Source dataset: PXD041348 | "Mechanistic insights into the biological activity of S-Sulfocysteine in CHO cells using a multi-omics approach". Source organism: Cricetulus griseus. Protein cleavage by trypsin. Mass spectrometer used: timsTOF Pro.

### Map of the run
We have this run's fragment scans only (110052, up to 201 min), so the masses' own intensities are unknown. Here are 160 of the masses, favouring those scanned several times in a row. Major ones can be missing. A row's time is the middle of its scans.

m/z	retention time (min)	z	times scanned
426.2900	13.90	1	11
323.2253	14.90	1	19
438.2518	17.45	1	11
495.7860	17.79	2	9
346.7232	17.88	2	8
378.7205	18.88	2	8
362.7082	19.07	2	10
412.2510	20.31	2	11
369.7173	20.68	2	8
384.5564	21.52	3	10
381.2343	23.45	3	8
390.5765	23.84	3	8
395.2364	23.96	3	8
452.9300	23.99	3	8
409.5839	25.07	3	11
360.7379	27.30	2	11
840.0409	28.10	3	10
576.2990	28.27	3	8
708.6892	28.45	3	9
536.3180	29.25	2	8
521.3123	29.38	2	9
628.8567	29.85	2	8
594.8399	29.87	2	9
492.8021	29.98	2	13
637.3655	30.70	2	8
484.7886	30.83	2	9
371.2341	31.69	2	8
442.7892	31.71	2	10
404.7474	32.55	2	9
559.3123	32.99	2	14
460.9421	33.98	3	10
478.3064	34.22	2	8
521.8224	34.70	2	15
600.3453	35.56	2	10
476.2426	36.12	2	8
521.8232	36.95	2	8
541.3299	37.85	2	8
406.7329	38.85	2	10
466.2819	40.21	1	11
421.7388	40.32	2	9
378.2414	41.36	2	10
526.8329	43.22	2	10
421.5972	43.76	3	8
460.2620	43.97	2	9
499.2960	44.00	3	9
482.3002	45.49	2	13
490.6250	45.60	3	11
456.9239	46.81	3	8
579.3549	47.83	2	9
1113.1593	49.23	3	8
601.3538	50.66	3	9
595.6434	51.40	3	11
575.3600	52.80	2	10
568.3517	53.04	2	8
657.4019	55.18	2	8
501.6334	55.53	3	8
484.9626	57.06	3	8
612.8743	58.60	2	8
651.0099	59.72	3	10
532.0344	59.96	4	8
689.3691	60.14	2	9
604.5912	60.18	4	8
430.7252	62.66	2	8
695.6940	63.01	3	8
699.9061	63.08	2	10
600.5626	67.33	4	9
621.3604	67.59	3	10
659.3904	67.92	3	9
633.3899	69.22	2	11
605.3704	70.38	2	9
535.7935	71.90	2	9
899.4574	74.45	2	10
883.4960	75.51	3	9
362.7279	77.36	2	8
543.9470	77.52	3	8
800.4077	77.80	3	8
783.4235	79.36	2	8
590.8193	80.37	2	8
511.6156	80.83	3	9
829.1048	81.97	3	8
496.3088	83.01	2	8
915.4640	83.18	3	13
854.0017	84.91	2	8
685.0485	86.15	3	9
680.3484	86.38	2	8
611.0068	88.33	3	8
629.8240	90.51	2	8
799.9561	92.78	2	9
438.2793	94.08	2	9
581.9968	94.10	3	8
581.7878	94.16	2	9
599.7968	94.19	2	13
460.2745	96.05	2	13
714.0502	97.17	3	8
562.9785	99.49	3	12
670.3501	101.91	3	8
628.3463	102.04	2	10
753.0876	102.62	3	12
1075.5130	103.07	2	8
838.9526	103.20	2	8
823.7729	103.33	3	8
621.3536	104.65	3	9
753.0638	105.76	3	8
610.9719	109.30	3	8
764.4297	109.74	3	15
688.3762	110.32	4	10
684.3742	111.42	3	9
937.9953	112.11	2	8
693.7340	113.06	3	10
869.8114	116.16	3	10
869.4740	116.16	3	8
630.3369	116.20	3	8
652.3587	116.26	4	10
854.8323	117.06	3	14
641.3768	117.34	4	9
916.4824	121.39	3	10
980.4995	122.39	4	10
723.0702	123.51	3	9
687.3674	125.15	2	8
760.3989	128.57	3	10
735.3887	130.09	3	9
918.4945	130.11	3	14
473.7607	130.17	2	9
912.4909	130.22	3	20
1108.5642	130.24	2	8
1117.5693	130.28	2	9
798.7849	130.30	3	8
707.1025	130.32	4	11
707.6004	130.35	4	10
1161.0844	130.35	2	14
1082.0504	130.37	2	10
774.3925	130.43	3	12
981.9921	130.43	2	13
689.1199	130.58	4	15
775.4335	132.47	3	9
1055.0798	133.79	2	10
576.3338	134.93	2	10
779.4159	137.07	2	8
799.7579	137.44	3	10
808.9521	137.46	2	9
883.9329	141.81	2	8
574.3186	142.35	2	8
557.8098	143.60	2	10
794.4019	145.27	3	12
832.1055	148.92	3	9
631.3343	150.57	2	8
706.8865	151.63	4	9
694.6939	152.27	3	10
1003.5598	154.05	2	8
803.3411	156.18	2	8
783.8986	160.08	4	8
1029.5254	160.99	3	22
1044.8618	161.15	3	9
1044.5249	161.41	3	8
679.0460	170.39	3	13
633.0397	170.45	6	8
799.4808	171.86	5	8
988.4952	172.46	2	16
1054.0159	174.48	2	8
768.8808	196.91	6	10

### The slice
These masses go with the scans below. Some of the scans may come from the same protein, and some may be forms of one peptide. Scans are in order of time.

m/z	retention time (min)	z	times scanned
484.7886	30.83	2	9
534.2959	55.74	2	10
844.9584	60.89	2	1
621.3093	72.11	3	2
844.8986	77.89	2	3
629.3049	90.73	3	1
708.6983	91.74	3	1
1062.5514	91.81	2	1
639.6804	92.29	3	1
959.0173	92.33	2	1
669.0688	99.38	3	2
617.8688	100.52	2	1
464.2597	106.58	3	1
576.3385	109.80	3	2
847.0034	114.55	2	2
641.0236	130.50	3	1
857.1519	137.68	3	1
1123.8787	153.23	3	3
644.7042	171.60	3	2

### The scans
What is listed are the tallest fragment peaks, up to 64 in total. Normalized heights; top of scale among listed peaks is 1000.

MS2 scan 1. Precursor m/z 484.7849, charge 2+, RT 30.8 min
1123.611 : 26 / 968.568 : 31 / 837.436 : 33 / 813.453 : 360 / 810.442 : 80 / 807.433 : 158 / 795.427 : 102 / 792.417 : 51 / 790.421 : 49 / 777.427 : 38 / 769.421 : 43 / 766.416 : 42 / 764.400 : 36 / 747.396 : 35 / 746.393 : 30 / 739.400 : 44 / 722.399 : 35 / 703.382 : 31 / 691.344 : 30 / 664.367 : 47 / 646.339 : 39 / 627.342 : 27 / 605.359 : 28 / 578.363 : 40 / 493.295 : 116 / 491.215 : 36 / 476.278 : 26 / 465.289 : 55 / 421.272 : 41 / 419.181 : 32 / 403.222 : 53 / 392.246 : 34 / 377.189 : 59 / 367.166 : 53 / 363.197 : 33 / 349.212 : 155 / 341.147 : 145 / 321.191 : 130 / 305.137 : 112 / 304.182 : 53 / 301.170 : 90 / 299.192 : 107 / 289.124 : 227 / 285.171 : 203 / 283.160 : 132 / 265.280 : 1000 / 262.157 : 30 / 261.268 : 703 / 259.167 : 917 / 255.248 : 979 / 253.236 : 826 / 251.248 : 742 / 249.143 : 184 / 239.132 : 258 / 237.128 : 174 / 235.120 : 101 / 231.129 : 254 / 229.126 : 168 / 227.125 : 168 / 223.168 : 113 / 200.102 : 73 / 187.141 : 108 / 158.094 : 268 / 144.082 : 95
Marked peaks: nothing assigned
Putative IDs: no peptide assigned

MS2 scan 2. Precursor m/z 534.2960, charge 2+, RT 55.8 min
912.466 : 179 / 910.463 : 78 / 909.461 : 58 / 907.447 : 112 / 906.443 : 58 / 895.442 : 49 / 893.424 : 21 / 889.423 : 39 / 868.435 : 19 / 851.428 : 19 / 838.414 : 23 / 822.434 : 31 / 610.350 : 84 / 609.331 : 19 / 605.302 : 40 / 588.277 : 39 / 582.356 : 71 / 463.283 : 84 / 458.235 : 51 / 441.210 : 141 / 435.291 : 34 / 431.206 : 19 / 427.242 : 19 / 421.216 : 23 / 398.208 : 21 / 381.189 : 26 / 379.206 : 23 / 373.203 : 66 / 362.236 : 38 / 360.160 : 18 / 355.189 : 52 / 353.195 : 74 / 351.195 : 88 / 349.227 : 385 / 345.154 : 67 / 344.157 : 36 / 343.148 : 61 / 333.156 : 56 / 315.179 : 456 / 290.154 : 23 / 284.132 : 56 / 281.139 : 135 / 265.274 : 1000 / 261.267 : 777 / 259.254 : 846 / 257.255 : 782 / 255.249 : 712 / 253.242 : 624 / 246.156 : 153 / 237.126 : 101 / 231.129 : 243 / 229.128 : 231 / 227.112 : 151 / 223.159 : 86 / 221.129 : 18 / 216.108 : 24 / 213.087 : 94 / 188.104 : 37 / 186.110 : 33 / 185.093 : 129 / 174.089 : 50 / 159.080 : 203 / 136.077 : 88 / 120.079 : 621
Marked peaks: immonium F at 120.079, y2-17 at 229.128, y2 at 246.156, y3-17 at 344.157, b1 at 362.236, a2 at 435.291, y4-17 at 441.210, y4 at 458.235, b2 at 463.283, a3 at 582.356, y5-17 at 588.277, y5 at 605.302, b3 at 610.350, b5 at 822.434
Putative IDs:
1. [TMTpro]-GTFPDAR, 95%
Protein: Non-POU domain-containing octamer-binding protein (Nono, A0A8C2L8F1)

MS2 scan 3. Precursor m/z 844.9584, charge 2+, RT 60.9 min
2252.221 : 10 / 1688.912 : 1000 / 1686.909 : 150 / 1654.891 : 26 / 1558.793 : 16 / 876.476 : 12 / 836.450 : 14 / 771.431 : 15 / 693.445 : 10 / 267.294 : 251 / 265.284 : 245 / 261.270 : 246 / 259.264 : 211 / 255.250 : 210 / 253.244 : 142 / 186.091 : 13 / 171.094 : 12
Marked peaks: y3 at 693.445, b9^2+ at 771.431, precursor-17^2+ at 836.450, precursor at 1688.912
Putative IDs:
1. [TMTpro]-C[Carbamidomethyl]ASSTGQLK[TMTpro]E, 60%
Protein: Inactive C-alpha-formylglycine-generating enzyme 2 (Sumf2, A0A9J7FWC9), if the peptide is right

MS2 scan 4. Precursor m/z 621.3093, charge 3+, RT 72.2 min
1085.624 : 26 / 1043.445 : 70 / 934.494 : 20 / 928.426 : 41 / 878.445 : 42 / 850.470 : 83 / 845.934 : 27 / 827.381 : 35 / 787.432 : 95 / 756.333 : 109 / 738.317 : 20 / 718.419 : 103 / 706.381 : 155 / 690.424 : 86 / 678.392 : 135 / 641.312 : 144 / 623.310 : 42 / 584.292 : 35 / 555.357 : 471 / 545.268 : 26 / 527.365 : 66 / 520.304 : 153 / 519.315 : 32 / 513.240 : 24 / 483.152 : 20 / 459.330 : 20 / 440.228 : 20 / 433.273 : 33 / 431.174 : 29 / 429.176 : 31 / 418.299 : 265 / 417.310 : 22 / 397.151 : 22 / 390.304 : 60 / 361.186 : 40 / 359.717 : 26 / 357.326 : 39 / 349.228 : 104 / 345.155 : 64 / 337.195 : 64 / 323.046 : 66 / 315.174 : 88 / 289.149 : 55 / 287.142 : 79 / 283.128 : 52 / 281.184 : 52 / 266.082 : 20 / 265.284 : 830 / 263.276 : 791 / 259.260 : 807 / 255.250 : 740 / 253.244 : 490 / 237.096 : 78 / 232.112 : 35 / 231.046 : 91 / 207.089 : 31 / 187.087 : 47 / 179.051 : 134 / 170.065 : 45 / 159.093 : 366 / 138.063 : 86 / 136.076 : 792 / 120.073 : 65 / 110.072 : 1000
Marked peaks: immonium H at 110.072, immonium W at 159.093, int. ASW at 345.155, b2 at 433.273, b3 at 520.304, y5 at 584.292, y6-18 at 623.310, y6 at 641.312, a4 at 678.392, b4 at 706.381, y7-18 at 738.317, y7 at 756.333, y8 at 827.381, y9 at 928.426, b6 at 934.494, y10 at 1043.445
Putative IDs:
1. [TMTpro]-GASWIDTADGSANHR, 99%
Protein: Inactive C-alpha-formylglycine-generating enzyme 2 (Sumf2, A0A9J7FWC9)

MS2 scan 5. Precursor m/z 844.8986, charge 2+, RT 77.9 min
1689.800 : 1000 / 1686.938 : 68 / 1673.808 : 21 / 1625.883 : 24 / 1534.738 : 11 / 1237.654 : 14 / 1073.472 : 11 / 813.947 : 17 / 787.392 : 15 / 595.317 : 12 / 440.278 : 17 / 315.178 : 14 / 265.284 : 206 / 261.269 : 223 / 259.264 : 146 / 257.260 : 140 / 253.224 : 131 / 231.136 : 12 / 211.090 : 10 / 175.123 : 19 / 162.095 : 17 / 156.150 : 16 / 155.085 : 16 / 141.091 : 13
Marked peaks: b4 at 787.392
Putative IDs:
1. [TMTpro]-MYMGEC[Carbamidomethyl]QGPGVR, 60%
Protein: Rab3 GTPase-activating protein catalytic subunit (Rab3gap1, A0A8C2QMQ4), if the peptide is right

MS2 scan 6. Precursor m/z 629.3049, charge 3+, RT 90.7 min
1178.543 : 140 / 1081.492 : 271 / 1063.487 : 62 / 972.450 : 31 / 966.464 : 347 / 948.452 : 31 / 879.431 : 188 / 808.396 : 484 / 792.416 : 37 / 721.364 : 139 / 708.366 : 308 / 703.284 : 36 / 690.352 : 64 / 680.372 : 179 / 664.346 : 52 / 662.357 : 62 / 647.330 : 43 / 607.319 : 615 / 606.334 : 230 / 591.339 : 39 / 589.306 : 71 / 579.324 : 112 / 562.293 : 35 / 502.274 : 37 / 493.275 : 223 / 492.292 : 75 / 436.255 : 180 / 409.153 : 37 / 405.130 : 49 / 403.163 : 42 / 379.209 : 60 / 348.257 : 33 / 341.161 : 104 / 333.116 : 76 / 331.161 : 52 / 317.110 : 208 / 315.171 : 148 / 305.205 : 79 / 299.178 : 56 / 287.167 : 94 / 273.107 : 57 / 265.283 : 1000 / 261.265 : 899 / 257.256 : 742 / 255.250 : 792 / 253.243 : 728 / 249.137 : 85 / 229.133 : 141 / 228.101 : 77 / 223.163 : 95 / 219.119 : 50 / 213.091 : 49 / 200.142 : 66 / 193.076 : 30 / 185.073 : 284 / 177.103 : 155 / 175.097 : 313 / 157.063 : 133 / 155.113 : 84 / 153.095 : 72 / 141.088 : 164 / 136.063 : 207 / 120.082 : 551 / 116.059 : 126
Marked peaks: immonium F at 120.082, int. SDN at 317.110, y3 at 379.209, b1 at 436.255, y4 at 492.292, b2 at 493.275, a3 at 579.324, b3-18 at 589.306, y5 at 606.334, b3 at 607.319, a4 at 680.372, b4-18 at 690.352, b4 at 708.366, y6 at 721.364, y7 at 808.396, y8 at 879.431, y9-18 at 948.452, y9 at 966.464, y10-18 at 1063.487, y10 at 1081.492, y11 at 1178.543
Putative IDs:
1. [TMTpro]-MGNTPDSASDNLGFR, 99%
Protein: Inactive C-alpha-formylglycine-generating enzyme 2 (Sumf2, A0A9J7FWC9)

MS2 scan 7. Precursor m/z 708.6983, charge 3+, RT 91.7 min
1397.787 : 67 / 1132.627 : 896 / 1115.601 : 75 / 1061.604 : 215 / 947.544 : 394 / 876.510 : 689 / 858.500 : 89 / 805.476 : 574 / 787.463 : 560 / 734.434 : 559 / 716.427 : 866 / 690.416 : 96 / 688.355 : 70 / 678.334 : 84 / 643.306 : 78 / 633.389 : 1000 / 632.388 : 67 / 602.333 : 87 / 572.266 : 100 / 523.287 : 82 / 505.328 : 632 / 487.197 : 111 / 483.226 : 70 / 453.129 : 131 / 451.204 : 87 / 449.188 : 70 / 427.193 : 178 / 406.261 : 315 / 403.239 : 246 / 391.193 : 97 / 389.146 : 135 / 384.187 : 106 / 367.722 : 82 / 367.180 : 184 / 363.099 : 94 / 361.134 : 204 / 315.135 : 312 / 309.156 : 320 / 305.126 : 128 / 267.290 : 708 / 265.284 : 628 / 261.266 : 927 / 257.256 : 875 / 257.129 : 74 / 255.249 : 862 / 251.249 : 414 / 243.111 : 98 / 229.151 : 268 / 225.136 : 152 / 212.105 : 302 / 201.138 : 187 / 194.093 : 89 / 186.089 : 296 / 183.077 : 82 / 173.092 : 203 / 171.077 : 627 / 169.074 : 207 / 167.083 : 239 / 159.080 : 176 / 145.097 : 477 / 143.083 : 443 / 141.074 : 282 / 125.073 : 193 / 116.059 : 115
Marked peaks: y3-17 at 315.135, b1 at 406.261, b2 at 505.328, b3 at 633.389, b4-18 at 716.427, b4 at 734.434, b5-18 at 787.463, b5 at 805.476, b6-18 at 858.500, b6 at 876.510, b7 at 947.544, b8 at 1061.604, b9-17 at 1115.601, b9 at 1132.627
Putative IDs:
1. [TMTpro]-TVQTAAANAASTAATSAAQN, 90%
Protein: Secretory carrier-associated membrane protein (A0A8C2LK13)

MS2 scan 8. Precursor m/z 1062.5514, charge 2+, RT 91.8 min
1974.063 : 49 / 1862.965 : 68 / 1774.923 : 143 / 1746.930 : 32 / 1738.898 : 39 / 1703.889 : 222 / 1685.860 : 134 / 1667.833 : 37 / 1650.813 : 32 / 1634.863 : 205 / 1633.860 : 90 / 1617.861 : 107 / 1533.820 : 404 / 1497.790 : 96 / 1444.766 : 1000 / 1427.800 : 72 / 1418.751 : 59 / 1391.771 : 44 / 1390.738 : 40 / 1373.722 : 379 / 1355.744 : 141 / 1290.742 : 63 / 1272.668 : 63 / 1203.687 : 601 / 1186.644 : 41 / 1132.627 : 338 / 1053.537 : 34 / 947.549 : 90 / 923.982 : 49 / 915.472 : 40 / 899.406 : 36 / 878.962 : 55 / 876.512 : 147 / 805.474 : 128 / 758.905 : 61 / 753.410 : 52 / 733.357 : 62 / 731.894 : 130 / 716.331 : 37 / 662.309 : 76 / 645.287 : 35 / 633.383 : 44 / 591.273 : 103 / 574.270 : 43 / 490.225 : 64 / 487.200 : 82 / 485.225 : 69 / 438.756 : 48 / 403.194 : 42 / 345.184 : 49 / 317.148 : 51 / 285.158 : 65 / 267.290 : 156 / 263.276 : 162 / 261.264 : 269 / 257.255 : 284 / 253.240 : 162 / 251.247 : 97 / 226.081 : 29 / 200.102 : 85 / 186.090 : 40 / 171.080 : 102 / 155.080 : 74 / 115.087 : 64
Same neutral mass as scan 7, at another charge and at about the same time. Recurring here: scan 7's b3, b5, b6, b7 and b9.
Marked peaks: int. AQ at 200.102, y4 at 403.194, y5 at 490.225, y6 at 591.273, b3 at 633.383, y7-17 at 645.287, y7 at 662.309, b5 at 805.474, b6 at 876.512, b7 at 947.549, precursor-18^2+ at 1053.537, b9 at 1132.627, b10-17 at 1186.644, b12-18 at 1373.722, b13-18 at 1444.766, b14 at 1533.820, b15 at 1634.863, b16-18 at 1703.889, b17-18 at 1774.923
Putative IDs:
1. [TMTpro]-TVQTAAANAASTAATSAAQN, 99%
Protein: Secretory carrier-associated membrane protein (A0A8C2LK13)

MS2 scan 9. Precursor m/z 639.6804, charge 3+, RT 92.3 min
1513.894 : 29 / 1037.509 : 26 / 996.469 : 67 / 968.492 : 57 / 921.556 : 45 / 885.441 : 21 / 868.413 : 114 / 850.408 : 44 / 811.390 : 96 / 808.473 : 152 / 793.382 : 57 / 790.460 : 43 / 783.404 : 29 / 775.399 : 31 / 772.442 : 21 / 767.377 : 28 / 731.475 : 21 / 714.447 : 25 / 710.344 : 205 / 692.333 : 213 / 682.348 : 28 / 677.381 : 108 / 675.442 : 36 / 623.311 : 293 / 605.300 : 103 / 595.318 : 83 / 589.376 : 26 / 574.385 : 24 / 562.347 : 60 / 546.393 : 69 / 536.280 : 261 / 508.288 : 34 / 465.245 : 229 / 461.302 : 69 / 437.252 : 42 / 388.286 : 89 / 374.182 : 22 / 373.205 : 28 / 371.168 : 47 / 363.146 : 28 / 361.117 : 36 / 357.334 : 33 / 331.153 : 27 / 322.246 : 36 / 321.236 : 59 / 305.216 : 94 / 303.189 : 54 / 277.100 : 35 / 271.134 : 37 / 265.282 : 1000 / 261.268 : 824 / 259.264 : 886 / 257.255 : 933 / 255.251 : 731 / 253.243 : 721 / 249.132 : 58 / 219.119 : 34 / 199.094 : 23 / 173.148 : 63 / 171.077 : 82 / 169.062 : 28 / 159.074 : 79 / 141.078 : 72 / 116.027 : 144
Marked peaks: whole tag at 305.216, a1 at 437.252, b1 at 465.245, a2 at 508.288, b2 at 536.280, a3 at 595.318, b3-18 at 605.300, b3 at 623.311, int. K[TMTpro]ED at 677.381, a4 at 682.348, b4-18 at 692.333, b4 at 710.344, int. GQLK[TMTpro] at 731.475, y4-18 at 790.460, b5-18 at 793.382, y4 at 808.473, b5 at 811.390, b6-18 at 850.408, b6 at 868.413, y5 at 921.556, b7 at 996.469
Putative IDs:
1. [TMTpro]-C[Carbamidomethyl]ASSTGQLK[TMTpro]EDL, 99%
Protein: Inactive C-alpha-formylglycine-generating enzyme 2 (Sumf2, A0A9J7FWC9)

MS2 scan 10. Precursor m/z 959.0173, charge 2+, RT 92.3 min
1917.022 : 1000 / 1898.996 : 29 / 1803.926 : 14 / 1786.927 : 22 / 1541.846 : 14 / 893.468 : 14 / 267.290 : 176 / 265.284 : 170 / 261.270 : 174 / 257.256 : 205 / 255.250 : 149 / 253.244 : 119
Marked peaks: b11^2+ at 893.468, b9 at 1541.846, precursor at 1917.022
Putative IDs:
1. [TMTpro]-C[Carbamidomethyl]ASSTGQLK[TMTpro]EDL, 60%
Protein: Inactive C-alpha-formylglycine-generating enzyme 2 (Sumf2, A0A9J7FWC9), if the peptide is right

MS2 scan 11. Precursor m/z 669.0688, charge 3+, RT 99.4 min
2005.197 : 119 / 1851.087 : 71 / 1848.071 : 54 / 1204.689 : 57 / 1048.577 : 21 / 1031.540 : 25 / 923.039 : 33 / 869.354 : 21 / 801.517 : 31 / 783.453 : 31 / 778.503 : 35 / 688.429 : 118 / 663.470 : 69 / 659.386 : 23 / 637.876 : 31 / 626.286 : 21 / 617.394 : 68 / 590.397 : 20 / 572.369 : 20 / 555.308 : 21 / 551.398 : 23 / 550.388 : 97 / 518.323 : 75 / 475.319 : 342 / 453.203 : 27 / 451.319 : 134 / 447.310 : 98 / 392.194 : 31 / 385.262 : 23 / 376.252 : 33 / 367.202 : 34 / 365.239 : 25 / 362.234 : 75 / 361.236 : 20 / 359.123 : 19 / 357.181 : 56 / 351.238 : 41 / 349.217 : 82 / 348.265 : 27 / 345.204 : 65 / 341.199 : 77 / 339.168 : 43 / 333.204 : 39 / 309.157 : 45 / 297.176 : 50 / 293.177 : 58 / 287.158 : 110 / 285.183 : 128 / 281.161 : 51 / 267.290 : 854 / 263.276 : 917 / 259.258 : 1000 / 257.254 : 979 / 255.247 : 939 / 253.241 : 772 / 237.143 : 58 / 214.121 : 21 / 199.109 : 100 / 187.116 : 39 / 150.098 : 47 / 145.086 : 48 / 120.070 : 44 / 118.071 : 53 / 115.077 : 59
Marked peaks: b1 at 376.252, b3 at 518.323, y2-17 at 590.397, b4 at 617.394, y8^2+ at 659.386, b5 at 688.429, b6 at 801.517, y7 at 1204.689, precursor at 2005.197
Putative IDs:
1. [TMTpro]-AAAVALPEEELK[TMTpro]R, 90%
Protein: Rab3 GTPase-activating protein catalytic subunit (Rab3gap1, A0A8C2QMQ4)

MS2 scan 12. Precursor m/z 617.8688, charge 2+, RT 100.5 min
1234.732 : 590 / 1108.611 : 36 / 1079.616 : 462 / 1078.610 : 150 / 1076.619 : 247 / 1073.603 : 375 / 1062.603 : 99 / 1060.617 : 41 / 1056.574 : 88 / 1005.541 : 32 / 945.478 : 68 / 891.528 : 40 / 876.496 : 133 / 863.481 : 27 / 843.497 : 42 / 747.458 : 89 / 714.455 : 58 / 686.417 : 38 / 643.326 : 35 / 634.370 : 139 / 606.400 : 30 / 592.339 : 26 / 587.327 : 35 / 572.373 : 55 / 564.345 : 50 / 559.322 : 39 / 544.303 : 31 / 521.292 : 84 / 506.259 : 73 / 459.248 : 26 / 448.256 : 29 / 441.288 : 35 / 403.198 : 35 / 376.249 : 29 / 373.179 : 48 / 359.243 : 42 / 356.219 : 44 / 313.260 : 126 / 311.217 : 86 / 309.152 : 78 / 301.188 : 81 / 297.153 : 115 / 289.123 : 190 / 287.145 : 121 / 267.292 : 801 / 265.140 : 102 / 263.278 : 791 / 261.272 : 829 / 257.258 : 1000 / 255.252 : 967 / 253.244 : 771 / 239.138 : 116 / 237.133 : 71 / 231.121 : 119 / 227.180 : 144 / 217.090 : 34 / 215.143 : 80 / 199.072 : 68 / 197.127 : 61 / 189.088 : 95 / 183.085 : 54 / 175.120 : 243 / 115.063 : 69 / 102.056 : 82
Marked peaks: immonium E at 102.056, y1 at 175.120, y5^2+ at 301.188, y3 at 359.243, b2 at 521.292, b3 at 634.370, y6 at 714.455, b4 at 747.458, y7 at 843.497, b5 at 876.496, b7 at 1060.617, precursor at 1234.732
Putative IDs:
1. [TMTpro]-SELIEAIR, 90%
Protein: Pumilio homolog 3 (Pum3, A0A9J7GRI4)

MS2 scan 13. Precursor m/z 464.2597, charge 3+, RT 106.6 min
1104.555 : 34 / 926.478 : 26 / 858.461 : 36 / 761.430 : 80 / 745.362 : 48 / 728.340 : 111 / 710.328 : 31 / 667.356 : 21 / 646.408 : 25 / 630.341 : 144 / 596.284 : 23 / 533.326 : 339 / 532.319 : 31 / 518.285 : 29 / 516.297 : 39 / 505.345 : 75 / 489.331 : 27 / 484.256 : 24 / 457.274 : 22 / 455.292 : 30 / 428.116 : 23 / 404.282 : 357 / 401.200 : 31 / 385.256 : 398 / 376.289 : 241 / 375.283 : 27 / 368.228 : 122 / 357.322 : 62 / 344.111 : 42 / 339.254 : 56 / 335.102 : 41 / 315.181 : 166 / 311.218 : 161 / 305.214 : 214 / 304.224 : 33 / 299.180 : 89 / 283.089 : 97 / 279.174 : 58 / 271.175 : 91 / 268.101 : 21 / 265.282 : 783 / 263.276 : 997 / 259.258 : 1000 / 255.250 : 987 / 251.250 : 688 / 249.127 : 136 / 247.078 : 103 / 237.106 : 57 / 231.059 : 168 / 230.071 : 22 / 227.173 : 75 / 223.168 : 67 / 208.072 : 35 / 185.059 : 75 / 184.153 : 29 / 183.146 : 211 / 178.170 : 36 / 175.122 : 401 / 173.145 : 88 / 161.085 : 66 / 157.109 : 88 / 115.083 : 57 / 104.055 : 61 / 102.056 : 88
Marked peaks: immonium E at 102.056, immonium M at 104.055, y1-18 at 157.109, y1 at 175.122, y6^3+ at 249.127, y2-17 at 271.175, whole tag at 305.214, y3-17 at 368.228, a1 at 376.289, y3 at 385.256, b1 at 404.282, y4 at 516.297, b2 at 533.326, y5 at 630.341, b3 at 646.408, y6-17 at 728.340, y6 at 745.362, b4 at 761.430, y7 at 858.461
Putative IDs:
1. [TMTpro]-VELDNMPLR, 99%
Protein: Non-POU domain-containing octamer-binding protein (Nono, A0A8C2L8F1)

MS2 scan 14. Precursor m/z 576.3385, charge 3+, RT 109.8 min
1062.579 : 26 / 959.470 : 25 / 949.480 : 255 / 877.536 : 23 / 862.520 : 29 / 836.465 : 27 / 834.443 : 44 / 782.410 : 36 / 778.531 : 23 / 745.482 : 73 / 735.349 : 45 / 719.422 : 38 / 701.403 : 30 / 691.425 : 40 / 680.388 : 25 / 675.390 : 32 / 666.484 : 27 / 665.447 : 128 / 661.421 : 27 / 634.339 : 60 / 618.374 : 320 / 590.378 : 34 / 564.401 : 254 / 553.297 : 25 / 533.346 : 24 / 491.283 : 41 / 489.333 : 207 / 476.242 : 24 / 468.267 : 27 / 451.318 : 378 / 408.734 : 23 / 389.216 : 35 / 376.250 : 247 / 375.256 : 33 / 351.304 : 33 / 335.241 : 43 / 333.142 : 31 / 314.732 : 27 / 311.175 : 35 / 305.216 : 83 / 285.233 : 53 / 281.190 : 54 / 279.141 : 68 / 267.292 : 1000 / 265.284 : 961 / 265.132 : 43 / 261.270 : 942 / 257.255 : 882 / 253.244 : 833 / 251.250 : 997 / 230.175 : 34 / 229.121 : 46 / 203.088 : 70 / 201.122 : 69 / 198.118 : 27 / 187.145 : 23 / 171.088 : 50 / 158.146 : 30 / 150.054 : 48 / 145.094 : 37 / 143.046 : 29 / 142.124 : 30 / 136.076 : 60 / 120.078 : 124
Marked peaks: b1 at 376.250, y1 at 451.318, b2 at 489.333, y2 at 564.401, a3 at 590.378, b3 at 618.374, y3 at 665.447, a4 at 691.425, b4 at 719.422, y4 at 778.531, b5 at 834.443, b6 at 949.480
Putative IDs:
1. [TMTpro]-AIETDDLTIK[TMTpro], 99%
Protein: Proteasome subunit alpha type (Psma7, A0A3L7HJ58)

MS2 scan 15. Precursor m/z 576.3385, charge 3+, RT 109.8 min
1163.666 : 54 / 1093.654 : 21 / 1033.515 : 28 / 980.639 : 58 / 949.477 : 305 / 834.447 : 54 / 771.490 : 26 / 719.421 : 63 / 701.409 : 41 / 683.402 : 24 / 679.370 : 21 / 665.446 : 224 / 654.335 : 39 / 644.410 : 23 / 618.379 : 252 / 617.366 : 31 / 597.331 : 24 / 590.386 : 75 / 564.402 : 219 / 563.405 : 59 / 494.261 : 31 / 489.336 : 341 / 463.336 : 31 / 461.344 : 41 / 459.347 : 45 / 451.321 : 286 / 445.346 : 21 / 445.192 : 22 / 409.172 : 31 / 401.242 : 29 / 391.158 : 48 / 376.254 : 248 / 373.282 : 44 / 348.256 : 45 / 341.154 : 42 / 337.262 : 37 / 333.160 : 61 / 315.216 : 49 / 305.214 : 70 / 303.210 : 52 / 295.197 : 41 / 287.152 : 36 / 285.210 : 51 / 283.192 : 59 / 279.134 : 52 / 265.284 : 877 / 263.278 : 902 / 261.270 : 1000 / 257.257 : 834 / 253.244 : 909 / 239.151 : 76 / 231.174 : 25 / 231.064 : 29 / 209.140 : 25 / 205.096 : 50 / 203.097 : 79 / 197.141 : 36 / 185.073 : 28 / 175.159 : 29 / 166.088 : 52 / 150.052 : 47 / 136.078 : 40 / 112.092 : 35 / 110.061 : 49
The same precursor as scan 14 and at about the same time. Recurring here: scan 14's b2, b3, b4, b5, b6, y1, y2 and y3.
Marked peaks: whole tag at 305.214, a1 at 348.256, b1 at 376.254, int. TDDL at 445.192, y1 at 451.321, a2 at 461.344, b2 at 489.336, y2 at 564.402, a3 at 590.386, b3 at 618.379, y3 at 665.446, b4-18 at 701.409, b4 at 719.421, b5 at 834.447, b6 at 949.477
Putative IDs:
1. [TMTpro]-AIETDDLTIK[TMTpro], 99%
Protein: Proteasome subunit alpha type (Psma7, A0A3L7HJ58)

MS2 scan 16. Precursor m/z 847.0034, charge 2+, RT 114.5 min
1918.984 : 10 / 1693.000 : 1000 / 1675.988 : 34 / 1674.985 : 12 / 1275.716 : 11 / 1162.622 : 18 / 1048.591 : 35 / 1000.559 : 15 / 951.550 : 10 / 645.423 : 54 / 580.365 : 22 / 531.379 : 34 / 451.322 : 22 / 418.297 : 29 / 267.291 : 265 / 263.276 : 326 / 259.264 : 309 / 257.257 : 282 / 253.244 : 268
Marked peaks: b1 at 418.297, y1 at 451.322, b2 at 531.379, y2 at 580.365, b3 at 645.423, y5 at 951.550, b6 at 1000.559, y6 at 1048.591, y7 at 1162.622, y8 at 1275.716, precursor at 1693.000
Putative IDs:
1. [TMTpro]-ILNPEEIEK[TMTpro], 90%
Protein: Proteasome subunit alpha type (Psma7, A0A3L7HJ58)

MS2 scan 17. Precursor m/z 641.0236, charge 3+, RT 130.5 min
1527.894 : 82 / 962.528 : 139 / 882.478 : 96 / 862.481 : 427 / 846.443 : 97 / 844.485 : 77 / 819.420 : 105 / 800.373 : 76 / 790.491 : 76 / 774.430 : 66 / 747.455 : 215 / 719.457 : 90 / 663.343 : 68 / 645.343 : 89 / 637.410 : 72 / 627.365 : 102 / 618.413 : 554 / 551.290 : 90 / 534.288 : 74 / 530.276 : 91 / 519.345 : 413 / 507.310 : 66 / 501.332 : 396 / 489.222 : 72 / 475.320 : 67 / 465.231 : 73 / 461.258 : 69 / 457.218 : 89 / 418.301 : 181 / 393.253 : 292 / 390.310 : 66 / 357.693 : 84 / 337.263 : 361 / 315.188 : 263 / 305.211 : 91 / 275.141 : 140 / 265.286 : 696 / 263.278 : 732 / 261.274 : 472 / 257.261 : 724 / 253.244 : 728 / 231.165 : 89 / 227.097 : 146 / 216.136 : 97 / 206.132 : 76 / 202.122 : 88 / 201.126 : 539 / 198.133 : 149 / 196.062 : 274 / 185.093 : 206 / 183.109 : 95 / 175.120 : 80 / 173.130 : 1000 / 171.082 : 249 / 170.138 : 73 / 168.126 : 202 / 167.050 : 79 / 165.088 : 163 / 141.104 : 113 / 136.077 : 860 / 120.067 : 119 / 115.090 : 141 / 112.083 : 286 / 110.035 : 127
Marked peaks: immonium Y at 136.077, y1 at 175.120, whole tag at 305.211, b1 at 418.301, b2-18 at 501.332, b2 at 519.345, b3 at 618.413, y5 at 663.343, a4 at 719.457, b4 at 747.455, b5 at 862.481, y8 at 962.528
Putative IDs:
1. [TMTpro]-LTVEDPVTVEYIT[Dehydrated]R, 55%
2. [TMTpro]-LTVEDPVTVE[Dehydrated]YITR, 20%
3. [TMTpro]-LTVEDPVT[Dehydrated]VEYITR, 10%
The peaks do not settle the modification site.
Protein: Proteasome subunit alpha type (Psma7, A0A3L7HJ58)

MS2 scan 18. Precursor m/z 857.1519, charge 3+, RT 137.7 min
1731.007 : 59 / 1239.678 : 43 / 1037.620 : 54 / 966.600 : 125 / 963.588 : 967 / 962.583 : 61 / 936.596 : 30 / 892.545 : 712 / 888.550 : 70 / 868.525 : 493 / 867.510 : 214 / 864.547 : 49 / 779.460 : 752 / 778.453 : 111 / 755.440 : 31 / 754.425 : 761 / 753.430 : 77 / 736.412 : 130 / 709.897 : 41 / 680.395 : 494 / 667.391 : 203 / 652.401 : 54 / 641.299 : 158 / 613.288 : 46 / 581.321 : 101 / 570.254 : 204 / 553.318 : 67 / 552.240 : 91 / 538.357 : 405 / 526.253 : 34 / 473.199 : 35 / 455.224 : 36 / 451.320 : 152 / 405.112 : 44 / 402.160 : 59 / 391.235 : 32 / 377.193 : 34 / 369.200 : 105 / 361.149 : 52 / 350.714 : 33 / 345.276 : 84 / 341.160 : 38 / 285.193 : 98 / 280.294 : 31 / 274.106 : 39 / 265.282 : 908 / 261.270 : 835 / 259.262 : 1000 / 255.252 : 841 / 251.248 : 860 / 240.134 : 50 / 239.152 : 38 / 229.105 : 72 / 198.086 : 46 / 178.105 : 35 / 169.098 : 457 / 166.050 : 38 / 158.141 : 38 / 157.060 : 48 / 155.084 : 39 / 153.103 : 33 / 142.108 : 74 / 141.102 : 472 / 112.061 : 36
Marked peaks: int. APA at 240.134, y4-17^2+ at 369.200, int. AQSD at 402.160, y1 at 451.320, int. PAAQS at 455.224, y2 at 538.357, int. PAAQSD at 570.254, b2 at 581.321, a3 at 652.401, y3 at 667.391, b3 at 680.395, y4-18 at 736.412, y4 at 754.425, b4 at 779.460, a5 at 864.547, y5 at 867.510, b5 at 892.545, b6 at 963.588, y7 at 1037.620, y9 at 1239.678
Putative IDs:
1. [TMTpro]-EFVVIAPAAQSDAVLSESK[TMTpro], 99%
Protein: Rab3 GTPase-activating protein catalytic subunit (Rab3gap1, A0A8C2QMQ4)

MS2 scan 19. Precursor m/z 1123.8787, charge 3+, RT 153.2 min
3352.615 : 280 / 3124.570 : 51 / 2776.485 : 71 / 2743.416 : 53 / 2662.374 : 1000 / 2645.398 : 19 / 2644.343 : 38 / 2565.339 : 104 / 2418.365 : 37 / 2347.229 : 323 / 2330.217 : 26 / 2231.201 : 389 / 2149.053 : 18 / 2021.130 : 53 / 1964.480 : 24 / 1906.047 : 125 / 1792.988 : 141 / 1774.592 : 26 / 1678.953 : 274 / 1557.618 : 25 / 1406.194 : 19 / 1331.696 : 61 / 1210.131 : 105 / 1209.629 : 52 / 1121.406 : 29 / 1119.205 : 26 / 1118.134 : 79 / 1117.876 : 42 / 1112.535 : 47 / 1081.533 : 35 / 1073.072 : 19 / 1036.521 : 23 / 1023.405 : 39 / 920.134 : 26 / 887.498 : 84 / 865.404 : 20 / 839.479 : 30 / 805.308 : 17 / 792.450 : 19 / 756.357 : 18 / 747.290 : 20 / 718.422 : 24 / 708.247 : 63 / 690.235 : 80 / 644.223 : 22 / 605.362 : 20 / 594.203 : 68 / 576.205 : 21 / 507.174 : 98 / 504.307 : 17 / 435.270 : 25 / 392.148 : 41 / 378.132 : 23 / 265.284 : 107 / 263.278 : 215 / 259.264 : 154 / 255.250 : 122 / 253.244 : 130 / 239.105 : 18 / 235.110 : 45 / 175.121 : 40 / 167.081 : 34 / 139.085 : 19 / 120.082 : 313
Marked peaks: immonium F at 120.082, y1 at 175.121, int. DFD at 378.132, b3 at 392.148, b4 at 507.174, b5-18 at 576.205, b5 at 594.203, b6-18 at 690.235, b6 at 708.247, b7 at 805.308, y8 at 887.498, b9 at 1023.405, precursor-18^3+ at 1117.876, b10-17 at 1121.406, y19^2+ at 1209.629, y19^2+ isotope at 1210.131, y21^2+ at 1331.696, y12 at 1678.953, y13 at 1792.988, y18-17 at 2330.217, y18 at 2347.229, y20 at 2565.339, y21-18 at 2644.343, y21-17 at 2645.398, y21 at 2662.374
Putative IDs:
1. [Acetyl]-SDFDSNPFADPDLNNPFK[TMTpro]DPSVTQVTR, 90%
Protein: Secretory carrier-associated membrane protein (A0A8C2LK13)

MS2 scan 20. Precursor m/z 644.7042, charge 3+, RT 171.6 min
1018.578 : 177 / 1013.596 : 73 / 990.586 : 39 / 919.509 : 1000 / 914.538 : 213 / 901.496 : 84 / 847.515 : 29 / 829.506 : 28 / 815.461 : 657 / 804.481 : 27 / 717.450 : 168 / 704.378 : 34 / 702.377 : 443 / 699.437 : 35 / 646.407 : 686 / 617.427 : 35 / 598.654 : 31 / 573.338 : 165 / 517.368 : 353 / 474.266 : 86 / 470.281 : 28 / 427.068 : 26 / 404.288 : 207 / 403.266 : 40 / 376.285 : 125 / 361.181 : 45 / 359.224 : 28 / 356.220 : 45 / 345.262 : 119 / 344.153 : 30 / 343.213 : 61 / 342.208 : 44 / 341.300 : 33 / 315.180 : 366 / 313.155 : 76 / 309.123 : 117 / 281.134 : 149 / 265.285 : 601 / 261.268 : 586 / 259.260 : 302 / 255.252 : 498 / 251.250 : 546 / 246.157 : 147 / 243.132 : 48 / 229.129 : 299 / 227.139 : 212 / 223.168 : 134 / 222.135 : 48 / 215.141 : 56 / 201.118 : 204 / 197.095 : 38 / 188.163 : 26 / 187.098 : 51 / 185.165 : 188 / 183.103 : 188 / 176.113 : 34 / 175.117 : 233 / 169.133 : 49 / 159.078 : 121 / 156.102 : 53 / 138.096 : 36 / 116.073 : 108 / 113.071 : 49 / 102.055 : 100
Marked peaks: immonium E at 102.055, int. AS at 159.078, y1 at 175.117, y2-17 at 229.129, y2 at 246.157, y3-17 at 344.153, y3 at 361.181, a1 at 376.285, b1 at 404.288, y4 at 474.266, b2 at 517.368, y5 at 573.338, b3 at 646.407, b4-18 at 699.437, y6 at 702.377, b4 at 717.450, b5 at 804.481, y7 at 815.461, b6-18 at 901.496, y8 at 914.538, b6 at 919.509, a7 at 990.586, y9 at 1013.596, b7 at 1018.578
Putative IDs:
1. [TMTpro]-VIEASDVVLEVLDAR, 99%
Protein: Guanine nucleotide-binding protein-like 3 (Gnl3, A0A9J7F2E1)

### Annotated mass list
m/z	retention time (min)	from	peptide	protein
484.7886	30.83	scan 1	unknown	-
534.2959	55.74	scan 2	[TMTpro]-GTFPDAR	Nono
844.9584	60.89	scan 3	[TMTpro]-C[Carbamidomethyl]ASSTGQLK[TMTpro]E (uncertain)	Sumf2, if the peptide is right
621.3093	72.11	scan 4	[TMTpro]-GASWIDTADGSANHR	Sumf2
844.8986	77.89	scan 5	[TMTpro]-MYMGEC[Carbamidomethyl]QGPGVR (uncertain)	Rab3gap1, if the peptide is right
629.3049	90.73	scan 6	[TMTpro]-MGNTPDSASDNLGFR	Sumf2
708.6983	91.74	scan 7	[TMTpro]-TVQTAAANAASTAATSAAQN	Secretory carrier-associated membrane protein (A0A8C2LK13)
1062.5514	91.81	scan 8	[TMTpro]-TVQTAAANAASTAATSAAQN	Secretory carrier-associated membrane protein (A0A8C2LK13)
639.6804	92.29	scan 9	[TMTpro]-C[Carbamidomethyl]ASSTGQLK[TMTpro]EDL	Sumf2
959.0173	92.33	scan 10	[TMTpro]-C[Carbamidomethyl]ASSTGQLK[TMTpro]EDL (uncertain)	Sumf2, if the peptide is right
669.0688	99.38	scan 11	[TMTpro]-AAAVALPEEELK[TMTpro]R	Rab3gap1
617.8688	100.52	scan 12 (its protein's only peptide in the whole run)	[TMTpro]-SELIEAIR	Pum3 (rests on one peptide)
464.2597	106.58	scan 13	[TMTpro]-VELDNMPLR	Nono
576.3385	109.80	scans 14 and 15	[TMTpro]-AIETDDLTIK[TMTpro]	Psma7
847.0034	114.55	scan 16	[TMTpro]-ILNPEEIEK[TMTpro]	Psma7
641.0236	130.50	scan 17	[TMTpro]-LTVEDPVTVEYIT[Dehydrated]R (site uncertain)	Psma7
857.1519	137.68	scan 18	[TMTpro]-EFVVIAPAAQSDAVLSESK[TMTpro]	Rab3gap1
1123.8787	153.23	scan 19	[Acetyl]-SDFDSNPFADPDLNNPFK[TMTpro]DPSVTQVTR	Secretory carrier-associated membrane protein (A0A8C2LK13)
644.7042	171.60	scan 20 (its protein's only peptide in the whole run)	[TMTpro]-VIEASDVVLEVLDAR	Gnl3 (rests on one peptide)

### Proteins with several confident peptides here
- Scans 2 and 13: 2 peptides of Non-POU domain-containing octamer-binding protein (Nono, A0A8C2L8F1). These scans cover residues 128-136 and 373-379 of its 472 residues.
- Scans 4, 6 and 9: 3 peptides of Inactive C-alpha-formylglycine-generating enzyme 2 (Sumf2, A0A9J7FWC9). These scans cover residues 252-266 and 273-299 of its 299 residues. Scans 3 and 10 may belong here too.
- Scans 7, 8 and 19: 2 peptides of Secretory carrier-associated membrane protein (A0A8C2LK13). These scans cover residues 2-28 and 312-331 of its 342 residues.
- Scans 11 and 18: 2 peptides of Rab3 GTPase-activating protein catalytic subunit (Rab3gap1, A0A8C2QMQ4). These scans cover residues 126-144 and 911-923 of its 988 residues. Scan 5 may belong here too.
- Scans 14, 15, 16 and 17: 3 peptides of Proteasome subunit alpha type (Psma7, A0A3L7HJ58). These scans cover residues 96-109, 180-189 and 219-227 of its 248 residues.